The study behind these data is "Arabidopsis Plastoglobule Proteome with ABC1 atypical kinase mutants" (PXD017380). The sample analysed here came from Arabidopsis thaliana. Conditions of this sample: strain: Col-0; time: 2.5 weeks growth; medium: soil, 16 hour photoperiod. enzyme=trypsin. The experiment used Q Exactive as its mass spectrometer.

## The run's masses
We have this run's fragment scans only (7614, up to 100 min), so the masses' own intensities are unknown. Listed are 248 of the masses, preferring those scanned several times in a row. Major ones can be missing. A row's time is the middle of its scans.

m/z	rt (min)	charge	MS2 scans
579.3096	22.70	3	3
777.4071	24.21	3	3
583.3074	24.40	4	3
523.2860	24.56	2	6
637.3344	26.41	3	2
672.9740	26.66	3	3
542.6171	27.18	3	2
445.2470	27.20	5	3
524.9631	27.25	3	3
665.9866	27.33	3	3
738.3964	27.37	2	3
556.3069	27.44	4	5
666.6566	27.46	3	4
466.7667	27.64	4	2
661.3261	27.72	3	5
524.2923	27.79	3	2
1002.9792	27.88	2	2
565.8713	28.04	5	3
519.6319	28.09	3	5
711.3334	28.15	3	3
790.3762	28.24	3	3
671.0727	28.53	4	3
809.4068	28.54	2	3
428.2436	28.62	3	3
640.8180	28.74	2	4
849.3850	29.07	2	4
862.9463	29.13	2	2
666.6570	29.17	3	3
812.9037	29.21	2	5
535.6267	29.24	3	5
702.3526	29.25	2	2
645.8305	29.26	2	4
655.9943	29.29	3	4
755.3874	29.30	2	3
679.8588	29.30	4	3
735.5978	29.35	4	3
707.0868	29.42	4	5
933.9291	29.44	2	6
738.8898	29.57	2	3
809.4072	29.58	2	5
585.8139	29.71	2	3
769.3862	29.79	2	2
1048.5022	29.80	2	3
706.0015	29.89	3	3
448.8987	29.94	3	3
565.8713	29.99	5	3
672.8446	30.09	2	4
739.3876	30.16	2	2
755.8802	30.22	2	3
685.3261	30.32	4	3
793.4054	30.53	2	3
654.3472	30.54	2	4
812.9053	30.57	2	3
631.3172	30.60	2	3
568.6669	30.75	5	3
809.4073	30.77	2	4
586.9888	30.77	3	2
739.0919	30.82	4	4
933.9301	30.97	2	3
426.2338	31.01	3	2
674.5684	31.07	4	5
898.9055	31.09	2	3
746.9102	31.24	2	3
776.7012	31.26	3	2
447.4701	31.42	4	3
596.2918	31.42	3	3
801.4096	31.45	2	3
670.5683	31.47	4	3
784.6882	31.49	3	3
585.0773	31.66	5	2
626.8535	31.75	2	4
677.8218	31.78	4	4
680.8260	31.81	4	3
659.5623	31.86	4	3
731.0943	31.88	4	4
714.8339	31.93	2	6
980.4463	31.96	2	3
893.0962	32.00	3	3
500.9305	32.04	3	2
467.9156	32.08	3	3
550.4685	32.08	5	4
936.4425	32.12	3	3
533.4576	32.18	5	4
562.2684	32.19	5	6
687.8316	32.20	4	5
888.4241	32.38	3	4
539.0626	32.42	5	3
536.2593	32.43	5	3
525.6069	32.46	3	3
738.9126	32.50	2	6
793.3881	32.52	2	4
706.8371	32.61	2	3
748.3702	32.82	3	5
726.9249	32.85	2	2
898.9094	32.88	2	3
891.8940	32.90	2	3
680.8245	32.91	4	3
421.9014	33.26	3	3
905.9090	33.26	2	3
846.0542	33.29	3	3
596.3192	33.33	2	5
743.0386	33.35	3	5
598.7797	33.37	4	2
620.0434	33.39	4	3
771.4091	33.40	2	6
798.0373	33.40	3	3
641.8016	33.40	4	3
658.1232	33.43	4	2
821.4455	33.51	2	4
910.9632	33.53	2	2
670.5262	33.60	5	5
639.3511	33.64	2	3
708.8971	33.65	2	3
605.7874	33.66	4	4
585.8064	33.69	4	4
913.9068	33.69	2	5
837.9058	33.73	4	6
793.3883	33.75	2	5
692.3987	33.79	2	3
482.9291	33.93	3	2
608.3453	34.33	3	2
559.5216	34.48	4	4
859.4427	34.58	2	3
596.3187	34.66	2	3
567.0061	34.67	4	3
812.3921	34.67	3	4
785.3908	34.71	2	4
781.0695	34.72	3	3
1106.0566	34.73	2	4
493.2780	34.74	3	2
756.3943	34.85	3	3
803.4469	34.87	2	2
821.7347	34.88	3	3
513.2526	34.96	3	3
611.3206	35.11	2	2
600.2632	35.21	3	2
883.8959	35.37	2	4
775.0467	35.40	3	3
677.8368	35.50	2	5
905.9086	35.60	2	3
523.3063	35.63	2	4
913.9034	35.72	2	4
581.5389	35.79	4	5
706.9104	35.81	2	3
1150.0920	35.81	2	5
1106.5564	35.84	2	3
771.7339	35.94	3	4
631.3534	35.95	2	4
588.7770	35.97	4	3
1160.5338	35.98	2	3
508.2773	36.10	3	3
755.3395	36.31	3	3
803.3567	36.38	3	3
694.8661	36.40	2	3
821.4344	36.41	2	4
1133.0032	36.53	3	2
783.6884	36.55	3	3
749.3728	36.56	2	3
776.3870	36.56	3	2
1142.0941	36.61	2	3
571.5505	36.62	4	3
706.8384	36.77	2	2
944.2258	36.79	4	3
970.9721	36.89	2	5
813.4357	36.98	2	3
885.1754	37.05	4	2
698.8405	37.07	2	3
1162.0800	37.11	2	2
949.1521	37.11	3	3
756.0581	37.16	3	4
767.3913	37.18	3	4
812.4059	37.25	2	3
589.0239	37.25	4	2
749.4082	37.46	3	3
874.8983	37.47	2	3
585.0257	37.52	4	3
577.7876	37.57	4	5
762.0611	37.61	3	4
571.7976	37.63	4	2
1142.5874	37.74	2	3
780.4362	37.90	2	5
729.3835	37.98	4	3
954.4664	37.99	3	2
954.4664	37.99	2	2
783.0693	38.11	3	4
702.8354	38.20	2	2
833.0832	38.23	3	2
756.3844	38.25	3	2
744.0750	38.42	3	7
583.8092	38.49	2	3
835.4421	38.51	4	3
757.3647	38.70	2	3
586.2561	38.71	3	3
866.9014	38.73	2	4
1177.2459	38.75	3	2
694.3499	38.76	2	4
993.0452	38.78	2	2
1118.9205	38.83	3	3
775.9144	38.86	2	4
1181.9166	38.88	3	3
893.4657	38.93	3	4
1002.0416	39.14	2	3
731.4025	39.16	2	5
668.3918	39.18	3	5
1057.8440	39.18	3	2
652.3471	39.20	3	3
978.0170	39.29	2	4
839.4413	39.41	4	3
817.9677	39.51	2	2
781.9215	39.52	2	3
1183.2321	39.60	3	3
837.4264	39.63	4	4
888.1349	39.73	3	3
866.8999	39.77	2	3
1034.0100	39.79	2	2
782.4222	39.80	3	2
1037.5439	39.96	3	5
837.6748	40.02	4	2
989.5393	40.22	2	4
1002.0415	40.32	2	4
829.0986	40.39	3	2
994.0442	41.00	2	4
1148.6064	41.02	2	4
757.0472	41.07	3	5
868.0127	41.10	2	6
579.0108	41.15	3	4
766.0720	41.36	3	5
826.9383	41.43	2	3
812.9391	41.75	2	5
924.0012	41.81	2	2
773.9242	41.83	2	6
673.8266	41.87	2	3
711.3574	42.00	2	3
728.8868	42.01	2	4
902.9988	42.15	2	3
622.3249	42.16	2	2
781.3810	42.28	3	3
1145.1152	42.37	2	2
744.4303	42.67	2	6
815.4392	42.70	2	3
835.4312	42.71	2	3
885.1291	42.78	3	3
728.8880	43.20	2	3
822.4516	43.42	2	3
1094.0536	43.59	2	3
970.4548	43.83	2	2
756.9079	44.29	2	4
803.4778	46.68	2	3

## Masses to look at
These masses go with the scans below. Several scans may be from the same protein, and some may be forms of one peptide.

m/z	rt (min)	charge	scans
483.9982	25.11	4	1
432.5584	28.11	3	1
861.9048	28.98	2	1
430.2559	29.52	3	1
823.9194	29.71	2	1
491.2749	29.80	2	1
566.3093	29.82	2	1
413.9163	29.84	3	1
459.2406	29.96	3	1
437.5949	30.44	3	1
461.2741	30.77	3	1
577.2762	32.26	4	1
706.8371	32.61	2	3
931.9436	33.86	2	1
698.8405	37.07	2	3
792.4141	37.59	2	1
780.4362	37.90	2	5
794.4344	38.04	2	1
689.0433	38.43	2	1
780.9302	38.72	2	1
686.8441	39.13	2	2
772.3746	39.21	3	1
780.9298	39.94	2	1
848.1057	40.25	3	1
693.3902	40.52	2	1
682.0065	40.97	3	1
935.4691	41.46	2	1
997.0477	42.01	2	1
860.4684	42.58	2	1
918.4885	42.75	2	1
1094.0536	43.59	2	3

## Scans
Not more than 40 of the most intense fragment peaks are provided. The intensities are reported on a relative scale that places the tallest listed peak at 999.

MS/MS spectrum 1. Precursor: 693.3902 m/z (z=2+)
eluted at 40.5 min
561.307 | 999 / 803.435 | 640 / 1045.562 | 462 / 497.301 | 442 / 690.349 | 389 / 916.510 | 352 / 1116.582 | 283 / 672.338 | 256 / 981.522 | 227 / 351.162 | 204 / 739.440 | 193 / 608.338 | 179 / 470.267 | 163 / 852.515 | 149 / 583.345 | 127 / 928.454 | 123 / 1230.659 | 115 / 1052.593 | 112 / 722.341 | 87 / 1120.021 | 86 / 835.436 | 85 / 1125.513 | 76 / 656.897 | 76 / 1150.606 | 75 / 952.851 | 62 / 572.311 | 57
Interpretation: GVLAEILEPIM[Oxidation]GK
Estimated confidence: 99%
Explained peaks: b5 (470.267); y5 (561.307); b6 (583.345); y6-18 (672.338); y6 (690.349); y7-64 (739.440); y7 (803.435); y8-64 (852.515); y8 (916.510); y9 (1045.562); y10-64 (1052.593)

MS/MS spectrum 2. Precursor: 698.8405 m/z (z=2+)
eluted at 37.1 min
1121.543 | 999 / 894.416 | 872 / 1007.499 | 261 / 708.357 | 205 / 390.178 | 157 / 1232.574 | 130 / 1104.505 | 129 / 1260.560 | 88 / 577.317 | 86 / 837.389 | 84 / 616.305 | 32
Interpretation: FQNLGEMMTLGR
Estimated confidence: 99%
Explained peaks: b3 (390.178); y5 (577.317); y11-18^2 (616.305); y6 (708.357); y7 (837.389); y8 (894.416); y9 (1007.499); y10-17 (1104.505); y10 (1121.543); y11-17 (1232.574)

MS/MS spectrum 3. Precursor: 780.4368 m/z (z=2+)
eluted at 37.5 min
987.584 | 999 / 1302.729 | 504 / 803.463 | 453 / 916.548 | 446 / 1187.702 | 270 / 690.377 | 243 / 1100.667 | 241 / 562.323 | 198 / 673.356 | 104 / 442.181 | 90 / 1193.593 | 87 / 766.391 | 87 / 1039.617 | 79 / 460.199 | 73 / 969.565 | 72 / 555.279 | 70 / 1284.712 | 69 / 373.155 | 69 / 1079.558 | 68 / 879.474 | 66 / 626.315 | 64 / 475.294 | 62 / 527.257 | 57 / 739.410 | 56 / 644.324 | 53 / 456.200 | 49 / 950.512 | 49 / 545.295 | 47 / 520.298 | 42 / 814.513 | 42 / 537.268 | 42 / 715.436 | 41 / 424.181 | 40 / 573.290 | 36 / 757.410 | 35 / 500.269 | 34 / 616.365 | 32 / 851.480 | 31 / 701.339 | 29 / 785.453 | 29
Interpretation: SAVDSIALLQSNLTK
Estimated confidence: 99%
Explained peaks: b5 (460.199); y4 (475.294); y5-17 (545.295); b6-18 (555.279); y5 (562.323); b6 (573.290); b7-18 (626.315); b7 (644.324); y6-17 (673.356); y6 (690.377); b8 (757.410); y7-18 (785.453); y7 (803.463); y8 (916.548); y9-18 (969.565); y9 (987.584); y10 (1100.667); y11 (1187.702); y12-18 (1284.712); y12 (1302.729)

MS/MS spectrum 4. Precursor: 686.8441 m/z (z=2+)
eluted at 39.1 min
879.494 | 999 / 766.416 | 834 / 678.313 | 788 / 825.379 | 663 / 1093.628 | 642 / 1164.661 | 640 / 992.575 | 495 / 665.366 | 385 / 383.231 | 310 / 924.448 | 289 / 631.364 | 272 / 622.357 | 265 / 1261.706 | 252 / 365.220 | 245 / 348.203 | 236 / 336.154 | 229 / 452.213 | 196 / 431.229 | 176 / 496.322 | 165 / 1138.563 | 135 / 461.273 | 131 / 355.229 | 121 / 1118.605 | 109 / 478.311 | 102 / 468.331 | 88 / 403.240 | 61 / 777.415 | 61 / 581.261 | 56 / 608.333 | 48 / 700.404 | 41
Interpretation: SFTLVFPESW[Dioxidation]K
Estimated confidence: 85%
Explained peaks: b3 (336.154); b4-18 (431.229); y3 (452.213); internal FTLV (461.273); y4 (581.261); y5 (678.313); y6 (825.379); y7 (924.448); y9 (1138.563)

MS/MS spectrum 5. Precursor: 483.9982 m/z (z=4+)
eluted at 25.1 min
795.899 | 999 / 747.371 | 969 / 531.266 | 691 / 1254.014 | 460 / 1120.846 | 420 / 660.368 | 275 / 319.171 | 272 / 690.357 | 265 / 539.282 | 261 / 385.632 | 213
Interpretation: VVGSPGGPHYGHQDLISGR
Estimated confidence: 90%
Explained peaks: y3 (319.171); y6 (660.368); y12^2 (690.357); y14^2 (747.371); y15^2 (795.899)

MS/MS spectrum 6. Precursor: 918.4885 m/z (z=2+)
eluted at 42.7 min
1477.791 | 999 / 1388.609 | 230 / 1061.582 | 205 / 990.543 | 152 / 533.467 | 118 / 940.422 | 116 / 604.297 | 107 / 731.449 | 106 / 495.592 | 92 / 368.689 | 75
Interpretation: GSLTPTFAAAALFIDNAR
Estimated confidence: 60%
Explained peaks: y9 (990.543); y10 (1061.582); y14 (1477.791)

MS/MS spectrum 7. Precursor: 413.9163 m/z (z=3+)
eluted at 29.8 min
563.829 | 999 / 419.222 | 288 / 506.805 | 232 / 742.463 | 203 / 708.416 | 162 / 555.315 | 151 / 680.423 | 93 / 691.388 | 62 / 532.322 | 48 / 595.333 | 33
Interpretation: INNRPLLPFR
Estimated confidence: 99%
Explained peaks: y8^2 (506.805); y4 (532.322); y9-17^2 (555.315); y9^2 (563.829); b5 (595.333); a6 (680.423); b6-17 (691.388); b6 (708.416); y6 (742.463)

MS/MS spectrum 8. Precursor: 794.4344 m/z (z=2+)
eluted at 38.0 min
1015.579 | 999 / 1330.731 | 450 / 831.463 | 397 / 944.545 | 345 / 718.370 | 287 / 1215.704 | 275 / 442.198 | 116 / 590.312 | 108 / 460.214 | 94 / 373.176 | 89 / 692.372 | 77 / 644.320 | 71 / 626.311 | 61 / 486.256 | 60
Against scan 3, the neutral mass is about 28.00 Da heavier. The peaks in common include that scan's b7. Shifted by that mass: that scan's y5 to 590.312, y6 to 718.370, y7 to 831.463, y8 to 944.545, y9 to 1015.579.
Interpretation: SAVDSIALLQS[Formyl]NLTK
Estimated confidence: 55%
Other contenders: SAVDSIALLQSNLT[Formyl]K (prob. 30%)
Explained peaks (top candidate): b4 (373.176); b5-18 (442.198); y5 (590.312); b7-18 (626.311); b7 (644.320); y6 (718.370); y7 (831.463); y8 (944.545); y9 (1015.579); y11 (1215.704); y12 (1330.731)

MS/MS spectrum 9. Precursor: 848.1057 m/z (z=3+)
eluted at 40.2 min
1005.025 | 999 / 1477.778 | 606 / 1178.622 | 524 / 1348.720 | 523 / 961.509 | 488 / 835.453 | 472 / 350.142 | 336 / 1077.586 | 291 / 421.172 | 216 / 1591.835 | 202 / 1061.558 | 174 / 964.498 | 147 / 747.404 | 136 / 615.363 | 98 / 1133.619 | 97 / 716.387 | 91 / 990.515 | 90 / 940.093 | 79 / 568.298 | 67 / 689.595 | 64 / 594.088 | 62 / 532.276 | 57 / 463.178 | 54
Interpretation: YDAAISPSFIEGLTLEGPIGH[Carbamidomethyl]AAR
Estimated confidence: 35%
Explained peaks: b3 (350.142); b4 (421.172); y5 (568.298); y8 (835.453); y18^2 (961.509); y9 (964.498); y19^2 (1005.025); y20^2 (1061.558); y10 (1077.586); y11 (1178.622); y13 (1348.720); y14 (1477.778)

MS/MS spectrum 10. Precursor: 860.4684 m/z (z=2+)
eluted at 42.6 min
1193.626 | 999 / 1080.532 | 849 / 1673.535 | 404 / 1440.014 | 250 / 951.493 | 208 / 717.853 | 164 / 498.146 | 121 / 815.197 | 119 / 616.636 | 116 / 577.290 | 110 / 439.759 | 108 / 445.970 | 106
Interpretation: IVSNLLENFISVSER
Estimated confidence: 90%
Explained peaks: y5 (577.290); y8 (951.493); y9 (1080.532); y10 (1193.626)

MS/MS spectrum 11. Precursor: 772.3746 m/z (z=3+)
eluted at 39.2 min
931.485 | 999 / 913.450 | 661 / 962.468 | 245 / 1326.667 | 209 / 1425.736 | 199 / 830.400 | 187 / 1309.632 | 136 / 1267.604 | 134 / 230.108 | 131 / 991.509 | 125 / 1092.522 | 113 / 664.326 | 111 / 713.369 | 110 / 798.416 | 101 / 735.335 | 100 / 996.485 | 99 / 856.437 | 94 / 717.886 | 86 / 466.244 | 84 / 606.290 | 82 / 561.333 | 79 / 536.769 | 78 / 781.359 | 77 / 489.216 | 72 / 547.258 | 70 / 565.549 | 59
Interpretation: GGDFIDDGLVGGIHNIEGGW[Dioxidation]VR
Estimated confidence: 35%
Explained peaks: y5 (606.290); y13^2 (713.369); y6 (735.335); y15^2 (798.416); y7-18 (830.400); y17^2 (913.450); y8 (962.468); y20-17^2 (1092.522); y12-17 (1309.632); y12 (1326.667); y13 (1425.736)

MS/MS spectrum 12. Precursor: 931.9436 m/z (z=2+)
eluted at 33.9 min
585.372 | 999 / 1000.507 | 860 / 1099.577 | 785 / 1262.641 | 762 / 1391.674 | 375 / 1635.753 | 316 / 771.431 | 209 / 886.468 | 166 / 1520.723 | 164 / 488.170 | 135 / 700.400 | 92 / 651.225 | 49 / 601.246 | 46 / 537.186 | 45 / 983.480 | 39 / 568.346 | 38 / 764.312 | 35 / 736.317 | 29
Interpretation: INDEEYVNDADPSILR
Estimated confidence: 99%
Explained peaks: internal DEEY (537.186); y5-17 (568.346); y5 (585.372); b5 (601.246); y6 (700.400); a6 (736.317); b6 (764.312); y7 (771.431); y8 (886.468); y9-17 (983.480); y9 (1000.507); y10 (1099.577); y11 (1262.641); y12 (1391.674); y13 (1520.723); y14 (1635.753)

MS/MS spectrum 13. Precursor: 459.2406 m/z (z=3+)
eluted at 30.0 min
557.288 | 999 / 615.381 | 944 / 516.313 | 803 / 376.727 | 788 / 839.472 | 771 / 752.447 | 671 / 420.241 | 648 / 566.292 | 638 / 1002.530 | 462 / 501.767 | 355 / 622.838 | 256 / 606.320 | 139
Interpretation: MLEYSHVEVLR
Estimated confidence: 99%
Explained peaks: y6^2 (376.727); y7^2 (420.241); y8^2 (501.767); y4 (516.313); y9-18^2 (557.288); y9^2 (566.292); y5 (615.381); y10^2 (622.838); y6 (752.447); y7 (839.472); y8 (1002.530)

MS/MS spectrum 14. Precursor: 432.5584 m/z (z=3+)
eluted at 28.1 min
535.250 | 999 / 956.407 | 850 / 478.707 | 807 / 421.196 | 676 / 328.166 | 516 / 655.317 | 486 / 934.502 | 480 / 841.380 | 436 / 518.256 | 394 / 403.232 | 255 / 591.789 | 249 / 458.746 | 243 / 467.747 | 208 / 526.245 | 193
Interpretation: ILLDGEHDIDR
Estimated confidence: 99%
Explained peaks: y5^2 (328.166); y3 (403.232); y7^2 (421.196); y8^2 (478.707); y4 (518.256); y9-18^2 (526.245); y9^2 (535.250); y10^2 (591.789); y5 (655.317); y7 (841.380); y8 (956.407)

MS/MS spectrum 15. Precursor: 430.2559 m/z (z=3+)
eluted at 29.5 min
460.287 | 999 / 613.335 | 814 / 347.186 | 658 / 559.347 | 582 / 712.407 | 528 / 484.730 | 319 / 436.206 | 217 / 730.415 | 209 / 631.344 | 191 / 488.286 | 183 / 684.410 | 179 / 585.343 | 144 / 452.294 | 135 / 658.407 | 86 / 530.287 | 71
Interpretation: ELKPYVVLAEK
Estimated confidence: 90%
Explained peaks: y3 (347.186); internal KPYV (488.286); y5 (559.347); b5-18 (613.335); b5 (631.344); y6 (658.407); b6-18 (712.407); b6 (730.415)

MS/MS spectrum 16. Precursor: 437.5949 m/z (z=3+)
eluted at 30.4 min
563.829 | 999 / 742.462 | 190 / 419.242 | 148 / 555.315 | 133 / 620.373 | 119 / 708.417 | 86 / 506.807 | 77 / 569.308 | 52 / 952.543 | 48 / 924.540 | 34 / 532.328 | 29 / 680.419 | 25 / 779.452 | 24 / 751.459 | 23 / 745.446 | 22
Against scan 7, the neutral mass is about 71.04 Da heavier. Shared peaks include scan 7's y4, y6, y8^2 and y9^2. Shifted by that mass: scan 7's b6 to 779.452 (b7 here).
Interpretation: AINNRPLLPFR
Estimated confidence: 99%
Explained peaks: y3 (419.242); y8^2 (506.807); y4 (532.328); y9-17^2 (555.315); y9^2 (563.829); b5 (569.308); y10^2 (620.373); y6 (742.462); a7 (751.459); b7 (779.452)

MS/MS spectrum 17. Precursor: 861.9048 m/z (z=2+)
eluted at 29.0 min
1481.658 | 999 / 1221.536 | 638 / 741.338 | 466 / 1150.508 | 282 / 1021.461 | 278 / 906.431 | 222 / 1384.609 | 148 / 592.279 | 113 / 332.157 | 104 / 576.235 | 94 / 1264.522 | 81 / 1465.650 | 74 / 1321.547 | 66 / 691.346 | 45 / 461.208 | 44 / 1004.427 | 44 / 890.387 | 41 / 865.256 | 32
Interpretation: LQPYAEDGSAVNMEAK
Estimated confidence: 99%
Explained peaks: y4-17 (461.208); internal PYAED (576.235); y5 (592.279); y6 (691.346); y14^2 (741.338); y9 (906.431); y10-17 (1004.427); y10 (1021.461); y11 (1150.508); y12 (1221.536); y13 (1384.609); y14 (1481.658)

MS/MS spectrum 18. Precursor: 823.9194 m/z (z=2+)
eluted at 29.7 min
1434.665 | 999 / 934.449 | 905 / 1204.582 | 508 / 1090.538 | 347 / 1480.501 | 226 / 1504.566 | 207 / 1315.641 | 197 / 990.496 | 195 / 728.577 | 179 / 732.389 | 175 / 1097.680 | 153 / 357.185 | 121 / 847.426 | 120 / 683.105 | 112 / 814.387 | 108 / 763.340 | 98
Interpretation: IVTENGVSDETDVIR
Estimated confidence: 90%
Explained peaks: y6 (732.389); y8 (934.449); y10 (1090.538); y11 (1204.582); y13 (1434.665)

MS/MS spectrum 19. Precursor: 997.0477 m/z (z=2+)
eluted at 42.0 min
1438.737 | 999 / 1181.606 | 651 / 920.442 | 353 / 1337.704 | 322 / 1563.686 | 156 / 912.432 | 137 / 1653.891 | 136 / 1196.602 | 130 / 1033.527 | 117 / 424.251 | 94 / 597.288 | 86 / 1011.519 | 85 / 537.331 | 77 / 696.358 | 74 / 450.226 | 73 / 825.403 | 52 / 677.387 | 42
Interpretation: VLQTITGVGLVSEVFSESK
Estimated confidence: 99%
Explained peaks: b4-18 (424.251); y4 (450.226); y5 (597.288); y6 (696.358); y7 (825.403); y8 (912.432); y11 (1181.606); y13 (1337.704); y14 (1438.737)

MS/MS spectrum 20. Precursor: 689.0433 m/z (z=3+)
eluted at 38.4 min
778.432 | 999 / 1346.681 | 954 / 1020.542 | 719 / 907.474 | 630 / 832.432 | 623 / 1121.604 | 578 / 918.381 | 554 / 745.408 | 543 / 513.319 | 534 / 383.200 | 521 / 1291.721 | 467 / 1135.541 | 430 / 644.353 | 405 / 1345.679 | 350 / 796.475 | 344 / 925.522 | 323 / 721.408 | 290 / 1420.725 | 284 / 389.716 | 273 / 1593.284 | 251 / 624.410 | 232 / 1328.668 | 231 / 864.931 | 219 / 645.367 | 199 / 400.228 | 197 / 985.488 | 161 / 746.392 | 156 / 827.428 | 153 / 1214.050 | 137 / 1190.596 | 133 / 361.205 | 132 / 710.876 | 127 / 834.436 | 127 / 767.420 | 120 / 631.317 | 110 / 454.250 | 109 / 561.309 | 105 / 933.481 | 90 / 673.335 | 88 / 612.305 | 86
Interpretation: ISPSFIEGLTLEGPIGHAAR
Estimated confidence: 90%
Explained peaks: y7^2 (361.205); y8^2 (389.716); y4 (454.250); y11^2 (561.309); b6 (645.367); y14^2 (710.876); y7 (721.408); y15^2 (767.420); y8 (778.432); y16-17^2 (832.432); y9 (907.474); y10 (1020.542); y11 (1121.604); y13 (1291.721)

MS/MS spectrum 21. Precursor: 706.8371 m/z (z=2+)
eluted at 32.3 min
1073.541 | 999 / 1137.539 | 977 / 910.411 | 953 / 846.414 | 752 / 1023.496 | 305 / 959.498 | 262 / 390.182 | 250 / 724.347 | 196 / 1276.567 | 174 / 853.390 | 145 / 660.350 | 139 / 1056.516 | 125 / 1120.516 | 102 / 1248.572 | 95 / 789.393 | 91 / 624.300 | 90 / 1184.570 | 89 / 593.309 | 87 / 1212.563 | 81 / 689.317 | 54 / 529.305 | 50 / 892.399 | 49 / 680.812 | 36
Relative to scan 2, this peptide measures about 15.99 Da heavier. Shifted by that mass: that scan's y5 to 593.309, y6 to 724.347, y7 to 853.390, y8 to 910.411, y9 to 1023.496.
Interpretation: FQNLGEMM[Oxidation]TLGR
Estimated confidence: 90%
Other contenders: FQNLGEM[Oxidation]MTLGR (prob. 5%)
Explained peaks (top candidate): y5-64 (529.305); y5 (593.309); y11-18^2 (624.300); y6-64 (660.350); y6 (724.347); y7-64 (789.393); y8-64 (846.414); y7 (853.390); y8-18 (892.399); y8 (910.411); y9-64 (959.498); y9 (1023.496); y10-64 (1073.541); y10-17 (1120.516); y10 (1137.539); y11-17 (1248.572)

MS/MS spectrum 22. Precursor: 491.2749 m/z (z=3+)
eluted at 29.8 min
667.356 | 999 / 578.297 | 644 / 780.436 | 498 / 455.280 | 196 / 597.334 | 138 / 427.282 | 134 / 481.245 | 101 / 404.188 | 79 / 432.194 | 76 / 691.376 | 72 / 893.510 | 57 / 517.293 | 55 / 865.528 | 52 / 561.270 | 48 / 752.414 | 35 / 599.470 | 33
Interpretation: RAQVPDILPGNYK at M+1
Estimated confidence: 90%
Explained peaks: a4 (427.282); b4 (455.280); y4 (481.245); y5-17 (561.270); y5 (578.297); b6 (667.356); y6 (691.376); b7 (780.436); a8 (865.528); b8 (893.510)

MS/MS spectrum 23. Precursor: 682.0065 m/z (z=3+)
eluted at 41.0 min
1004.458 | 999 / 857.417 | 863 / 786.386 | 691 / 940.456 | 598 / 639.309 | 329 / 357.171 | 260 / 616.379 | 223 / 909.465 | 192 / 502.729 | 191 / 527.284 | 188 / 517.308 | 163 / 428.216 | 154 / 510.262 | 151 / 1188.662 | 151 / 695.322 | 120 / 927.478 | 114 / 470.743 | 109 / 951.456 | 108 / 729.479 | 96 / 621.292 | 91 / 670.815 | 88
Interpretation: VAINEIAESIM[Oxidation]AFNTNYK
Estimated confidence: 90%
Explained peaks: internal AINE (428.216); y8^2 (502.729); b5-17 (510.262); b5 (527.284); y5-18 (621.292); y5 (639.309); y6 (786.386); y7 (857.417); b9-18 (909.465); b9 (927.478); y8-64 (940.456); y8 (1004.458)

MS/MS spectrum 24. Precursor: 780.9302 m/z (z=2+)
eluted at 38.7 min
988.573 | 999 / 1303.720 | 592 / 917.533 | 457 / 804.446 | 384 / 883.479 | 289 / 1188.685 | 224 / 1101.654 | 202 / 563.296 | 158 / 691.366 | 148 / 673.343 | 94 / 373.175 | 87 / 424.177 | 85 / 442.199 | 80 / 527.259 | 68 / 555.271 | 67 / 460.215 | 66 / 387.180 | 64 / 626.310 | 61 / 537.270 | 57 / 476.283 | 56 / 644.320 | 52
Compared with scan 3, the neutral mass is about 0.99 Da heavier. The peaks in common include that scan's b7. Moved by the same mass: that scan's y5 to 563.296, y6 to 691.366, y7 to 804.446, y8 to 917.533, y9 to 988.573.
Interpretation: SAVDSIALLQSN[Deamidated]LTK
Estimated confidence: 90%
Explained peaks: b4 (373.175); b5-18 (442.199); b6-18 (555.271); y5 (563.296); b7-18 (626.310); b7 (644.320); y6-18 (673.343); y6 (691.366); y7 (804.446); y8 (917.533); y9 (988.573); y10 (1101.654); y11 (1188.685); y12 (1303.720)

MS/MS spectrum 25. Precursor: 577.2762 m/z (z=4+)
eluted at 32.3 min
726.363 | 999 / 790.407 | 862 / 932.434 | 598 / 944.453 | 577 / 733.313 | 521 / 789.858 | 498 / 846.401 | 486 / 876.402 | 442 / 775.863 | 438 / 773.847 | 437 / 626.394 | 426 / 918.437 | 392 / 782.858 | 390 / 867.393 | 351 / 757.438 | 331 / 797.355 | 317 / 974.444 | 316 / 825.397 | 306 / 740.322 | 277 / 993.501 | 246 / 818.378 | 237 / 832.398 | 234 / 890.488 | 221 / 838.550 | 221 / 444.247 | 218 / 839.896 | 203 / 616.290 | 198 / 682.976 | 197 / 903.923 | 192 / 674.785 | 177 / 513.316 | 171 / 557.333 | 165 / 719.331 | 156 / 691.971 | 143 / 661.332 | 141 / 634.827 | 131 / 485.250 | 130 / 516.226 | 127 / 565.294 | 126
Interpretation: unidentified

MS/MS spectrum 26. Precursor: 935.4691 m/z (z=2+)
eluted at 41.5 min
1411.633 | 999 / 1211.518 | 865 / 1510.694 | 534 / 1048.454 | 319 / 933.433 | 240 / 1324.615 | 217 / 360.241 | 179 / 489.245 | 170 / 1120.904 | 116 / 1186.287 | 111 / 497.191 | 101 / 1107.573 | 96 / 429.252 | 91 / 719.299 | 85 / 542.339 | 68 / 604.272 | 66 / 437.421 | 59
Interpretation: VFIVSLYDLTDDGEQR
Estimated confidence: 99%
Explained peaks: y4 (489.245); y5 (604.272); y6 (719.299); y8 (933.433); y9 (1048.454); y10 (1211.518); y11 (1324.615); y12 (1411.633); y13 (1510.694)

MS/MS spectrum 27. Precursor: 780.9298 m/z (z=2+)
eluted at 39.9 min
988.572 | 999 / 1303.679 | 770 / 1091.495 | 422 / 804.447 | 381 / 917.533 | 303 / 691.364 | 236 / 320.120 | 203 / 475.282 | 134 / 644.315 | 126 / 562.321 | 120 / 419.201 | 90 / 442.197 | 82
The same precursor as scan 24. A modification may sit on another residue here, which would move the fragments between the two sites. Shared peaks include that scan's y6, y7, y8 and y9.
Interpretation: SAVDSIALLQ[Deamidated]SNLTK
Estimated confidence: 80%
Other contenders: SAVDSIALLQSN[Deamidated]LTK (prob. 10%)
Explained peaks (top candidate): b5-18 (442.197); y5 (562.321); y6 (691.364); y7 (804.447); y8 (917.533); y9 (988.572)

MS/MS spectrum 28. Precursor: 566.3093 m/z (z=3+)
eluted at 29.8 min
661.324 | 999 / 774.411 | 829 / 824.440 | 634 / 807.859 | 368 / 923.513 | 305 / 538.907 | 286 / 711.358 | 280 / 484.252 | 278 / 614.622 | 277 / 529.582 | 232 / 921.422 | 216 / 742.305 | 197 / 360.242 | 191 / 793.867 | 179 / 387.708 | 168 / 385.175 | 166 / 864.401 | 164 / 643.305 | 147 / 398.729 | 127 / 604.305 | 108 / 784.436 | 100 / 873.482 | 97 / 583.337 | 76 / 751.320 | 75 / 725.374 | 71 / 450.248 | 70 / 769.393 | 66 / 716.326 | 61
Interpretation: VNHVGFGLVLGEDGKR
Estimated confidence: 90%
Explained peaks: y7^2 (387.708); b4 (450.248); y5 (604.305); y6 (661.324); b7 (711.358); y7 (774.411); b8 (824.440); y8 (873.482); b9 (923.513)

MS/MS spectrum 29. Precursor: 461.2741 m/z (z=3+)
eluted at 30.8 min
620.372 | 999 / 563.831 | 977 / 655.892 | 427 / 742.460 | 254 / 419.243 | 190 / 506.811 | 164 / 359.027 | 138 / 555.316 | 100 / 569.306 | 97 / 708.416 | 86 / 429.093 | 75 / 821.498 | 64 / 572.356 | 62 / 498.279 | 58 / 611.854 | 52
Compared with scan 16, the neutral mass is about 71.04 Da heavier. The peaks in common include scan 16's y3, y6, y8^2, y9^2 and y10^2.
Interpretation: AAINNRPLLPFR
Estimated confidence: 99%
Explained peaks: y3 (419.243); internal INNR (498.279); y8^2 (506.811); y9-17^2 (555.316); y9^2 (563.831); y10-17^2 (611.854); y10^2 (620.372); y11^2 (655.892); y6 (742.460)

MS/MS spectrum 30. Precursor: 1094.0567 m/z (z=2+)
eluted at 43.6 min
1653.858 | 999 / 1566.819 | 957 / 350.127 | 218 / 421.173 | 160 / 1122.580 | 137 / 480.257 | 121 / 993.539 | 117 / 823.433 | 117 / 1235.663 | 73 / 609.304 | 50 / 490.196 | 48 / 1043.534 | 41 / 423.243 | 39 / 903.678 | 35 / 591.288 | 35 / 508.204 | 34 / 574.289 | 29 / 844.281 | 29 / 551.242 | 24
Interpretation: YDAAISPSFIEGLTLEGPIGH
Estimated confidence: 99%
Explained peaks: b4 (421.173); y5 (480.257); internal PSFIE (574.289); y6-18 (591.288); y6 (609.304); y8 (823.433); y10 (993.539); y11 (1122.580); y12 (1235.663); y15 (1566.819); y16 (1653.858)

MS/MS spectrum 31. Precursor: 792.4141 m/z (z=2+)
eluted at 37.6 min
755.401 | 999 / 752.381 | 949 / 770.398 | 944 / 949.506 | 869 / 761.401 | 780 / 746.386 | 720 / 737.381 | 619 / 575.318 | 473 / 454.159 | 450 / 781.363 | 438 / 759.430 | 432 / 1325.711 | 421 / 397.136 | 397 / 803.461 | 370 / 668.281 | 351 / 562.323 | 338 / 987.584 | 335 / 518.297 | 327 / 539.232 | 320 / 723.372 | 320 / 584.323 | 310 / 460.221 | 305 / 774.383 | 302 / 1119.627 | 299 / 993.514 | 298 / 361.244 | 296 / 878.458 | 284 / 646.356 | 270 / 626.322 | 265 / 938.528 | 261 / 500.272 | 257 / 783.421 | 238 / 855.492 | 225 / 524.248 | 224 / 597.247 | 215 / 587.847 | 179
Interpretation: SAVDSIALLQSNLTK with an aluminium ion in place of three protons (+23.958 Da); the site is not settled
Estimated confidence: 40%
Explained peaks: y3 (361.244); b4 (397.136); y5 (562.323); b6 (597.247); b7 (668.281); b8 (781.363); parent-18^2 (783.421); y7 (803.461); y9 (987.584)

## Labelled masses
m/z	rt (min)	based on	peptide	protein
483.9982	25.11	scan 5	VVGSPGGPHYGHQDLISGR	Alpha/beta hydrolase family protein (A0A1P8AWG3)
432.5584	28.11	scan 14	ILLDGEHDIDR	FBA2
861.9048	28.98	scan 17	LQPYAEDGSAVNMEAK	CYP97C1
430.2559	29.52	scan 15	ELKPYVVLAEK	PGDH1 (or a close relative)
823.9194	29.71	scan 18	IVTENGVSDETDVIR	SFR2
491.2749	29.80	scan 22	RAQVPDILPGNYK at M+1	CYP97C1
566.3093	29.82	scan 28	VNHVGFGLVLGEDGKR	EMB1027
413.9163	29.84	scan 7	INNRPLLPFR	NDC1
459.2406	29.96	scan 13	MLEYSHVEVLR	EMB1027
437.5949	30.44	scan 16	AINNRPLLPFR	NDC1
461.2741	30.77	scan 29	AAINNRPLLPFR	NDC1
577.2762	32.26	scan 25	no label	-
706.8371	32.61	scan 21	FQNLGEMM[Oxidation]TLGR (site uncertain)	NDC1
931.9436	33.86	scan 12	INDEEYVNDADPSILR	CYP97C1
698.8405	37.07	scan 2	FQNLGEMMTLGR	NDC1
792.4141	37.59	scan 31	SAVDSIALLQSNLTK + an aluminium ion in place of three protons (+23.958 Da) (site open) (only a guess)	NDC1, if the peptide is right
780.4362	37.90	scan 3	SAVDSIALLQSNLTK	NDC1
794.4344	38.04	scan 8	SAVDSIALLQS[Formyl]NLTK (site uncertain)	NDC1
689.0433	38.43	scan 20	ISPSFIEGLTLEGPIGHAAR	NDC1
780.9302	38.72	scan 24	SAVDSIALLQSN[Deamidated]LTK	NDC1
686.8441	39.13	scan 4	SFTLVFPESW[Dioxidation]K	TIG
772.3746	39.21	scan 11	GGDFIDDGLVGGIHNIEGGW[Dioxidation]VR (only a guess)	ASE2, if the peptide is right
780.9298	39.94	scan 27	SAVDSIALLQ[Deamidated]SNLTK (site uncertain)	NDC1
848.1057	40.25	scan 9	YDAAISPSFIEGLTLEGPIGH[Carbamidomethyl]AAR (only a guess)	NDC1, if the peptide is right
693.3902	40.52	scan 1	GVLAEILEPIM[Oxidation]GK	CYP97B3
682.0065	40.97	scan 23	VAINEIAESIM[Oxidation]AFNTNYK	MPPbeta
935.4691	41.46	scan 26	VFIVSLYDLTDDGEQR	GATA zinc finger protein (A0A5S9XKC1)
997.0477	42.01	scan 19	VLQTITGVGLVSEVFSESK	ASE2
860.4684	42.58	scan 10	IVSNLLENFISVSER	Alpha/beta hydrolase family protein (A0A1P8AWG3)
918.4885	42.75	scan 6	GSLTPTFAAAALFIDNAR (uncertain)	G6PD2 (or a close relative), if the peptide is right
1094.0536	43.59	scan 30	YDAAISPSFIEGLTLEGPIGH	NDC1

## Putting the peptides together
- Scans 2, 3, 7, 8, 16, 20, 21, 24, 27, 29 and 30: 7 peptides of Alternative NAD(P)H-ubiquinone oxidoreductase C1, chloroplastic/mitochondrial (NDC1, Q8GXR9). These scans cover residues 428-475 and 500-514 of its 519 residues. Scans 9 and 31 may belong here too.
- Scans 5 and 10: 2 peptides of Alpha/beta hydrolase family protein (At1g73750, A0A1P8AWG3). These scans cover residues 152-166 and 414-432 of its 468 residues.
- Scans 12, 17 and 22: 3 peptides of Carotene epsilon-monooxygenase, chloroplastic (CYP97C1, Q6TBX7). These scans cover residues 200-215, 308-323 and 417-429 of its 539 residues.
- Scans 13 and 28: 2 peptides of Arginine--tRNA ligase, chloroplastic/mitochondrial (EMB1027, O23247). These scans cover residues 213-223 and 429-444 of its 642 residues.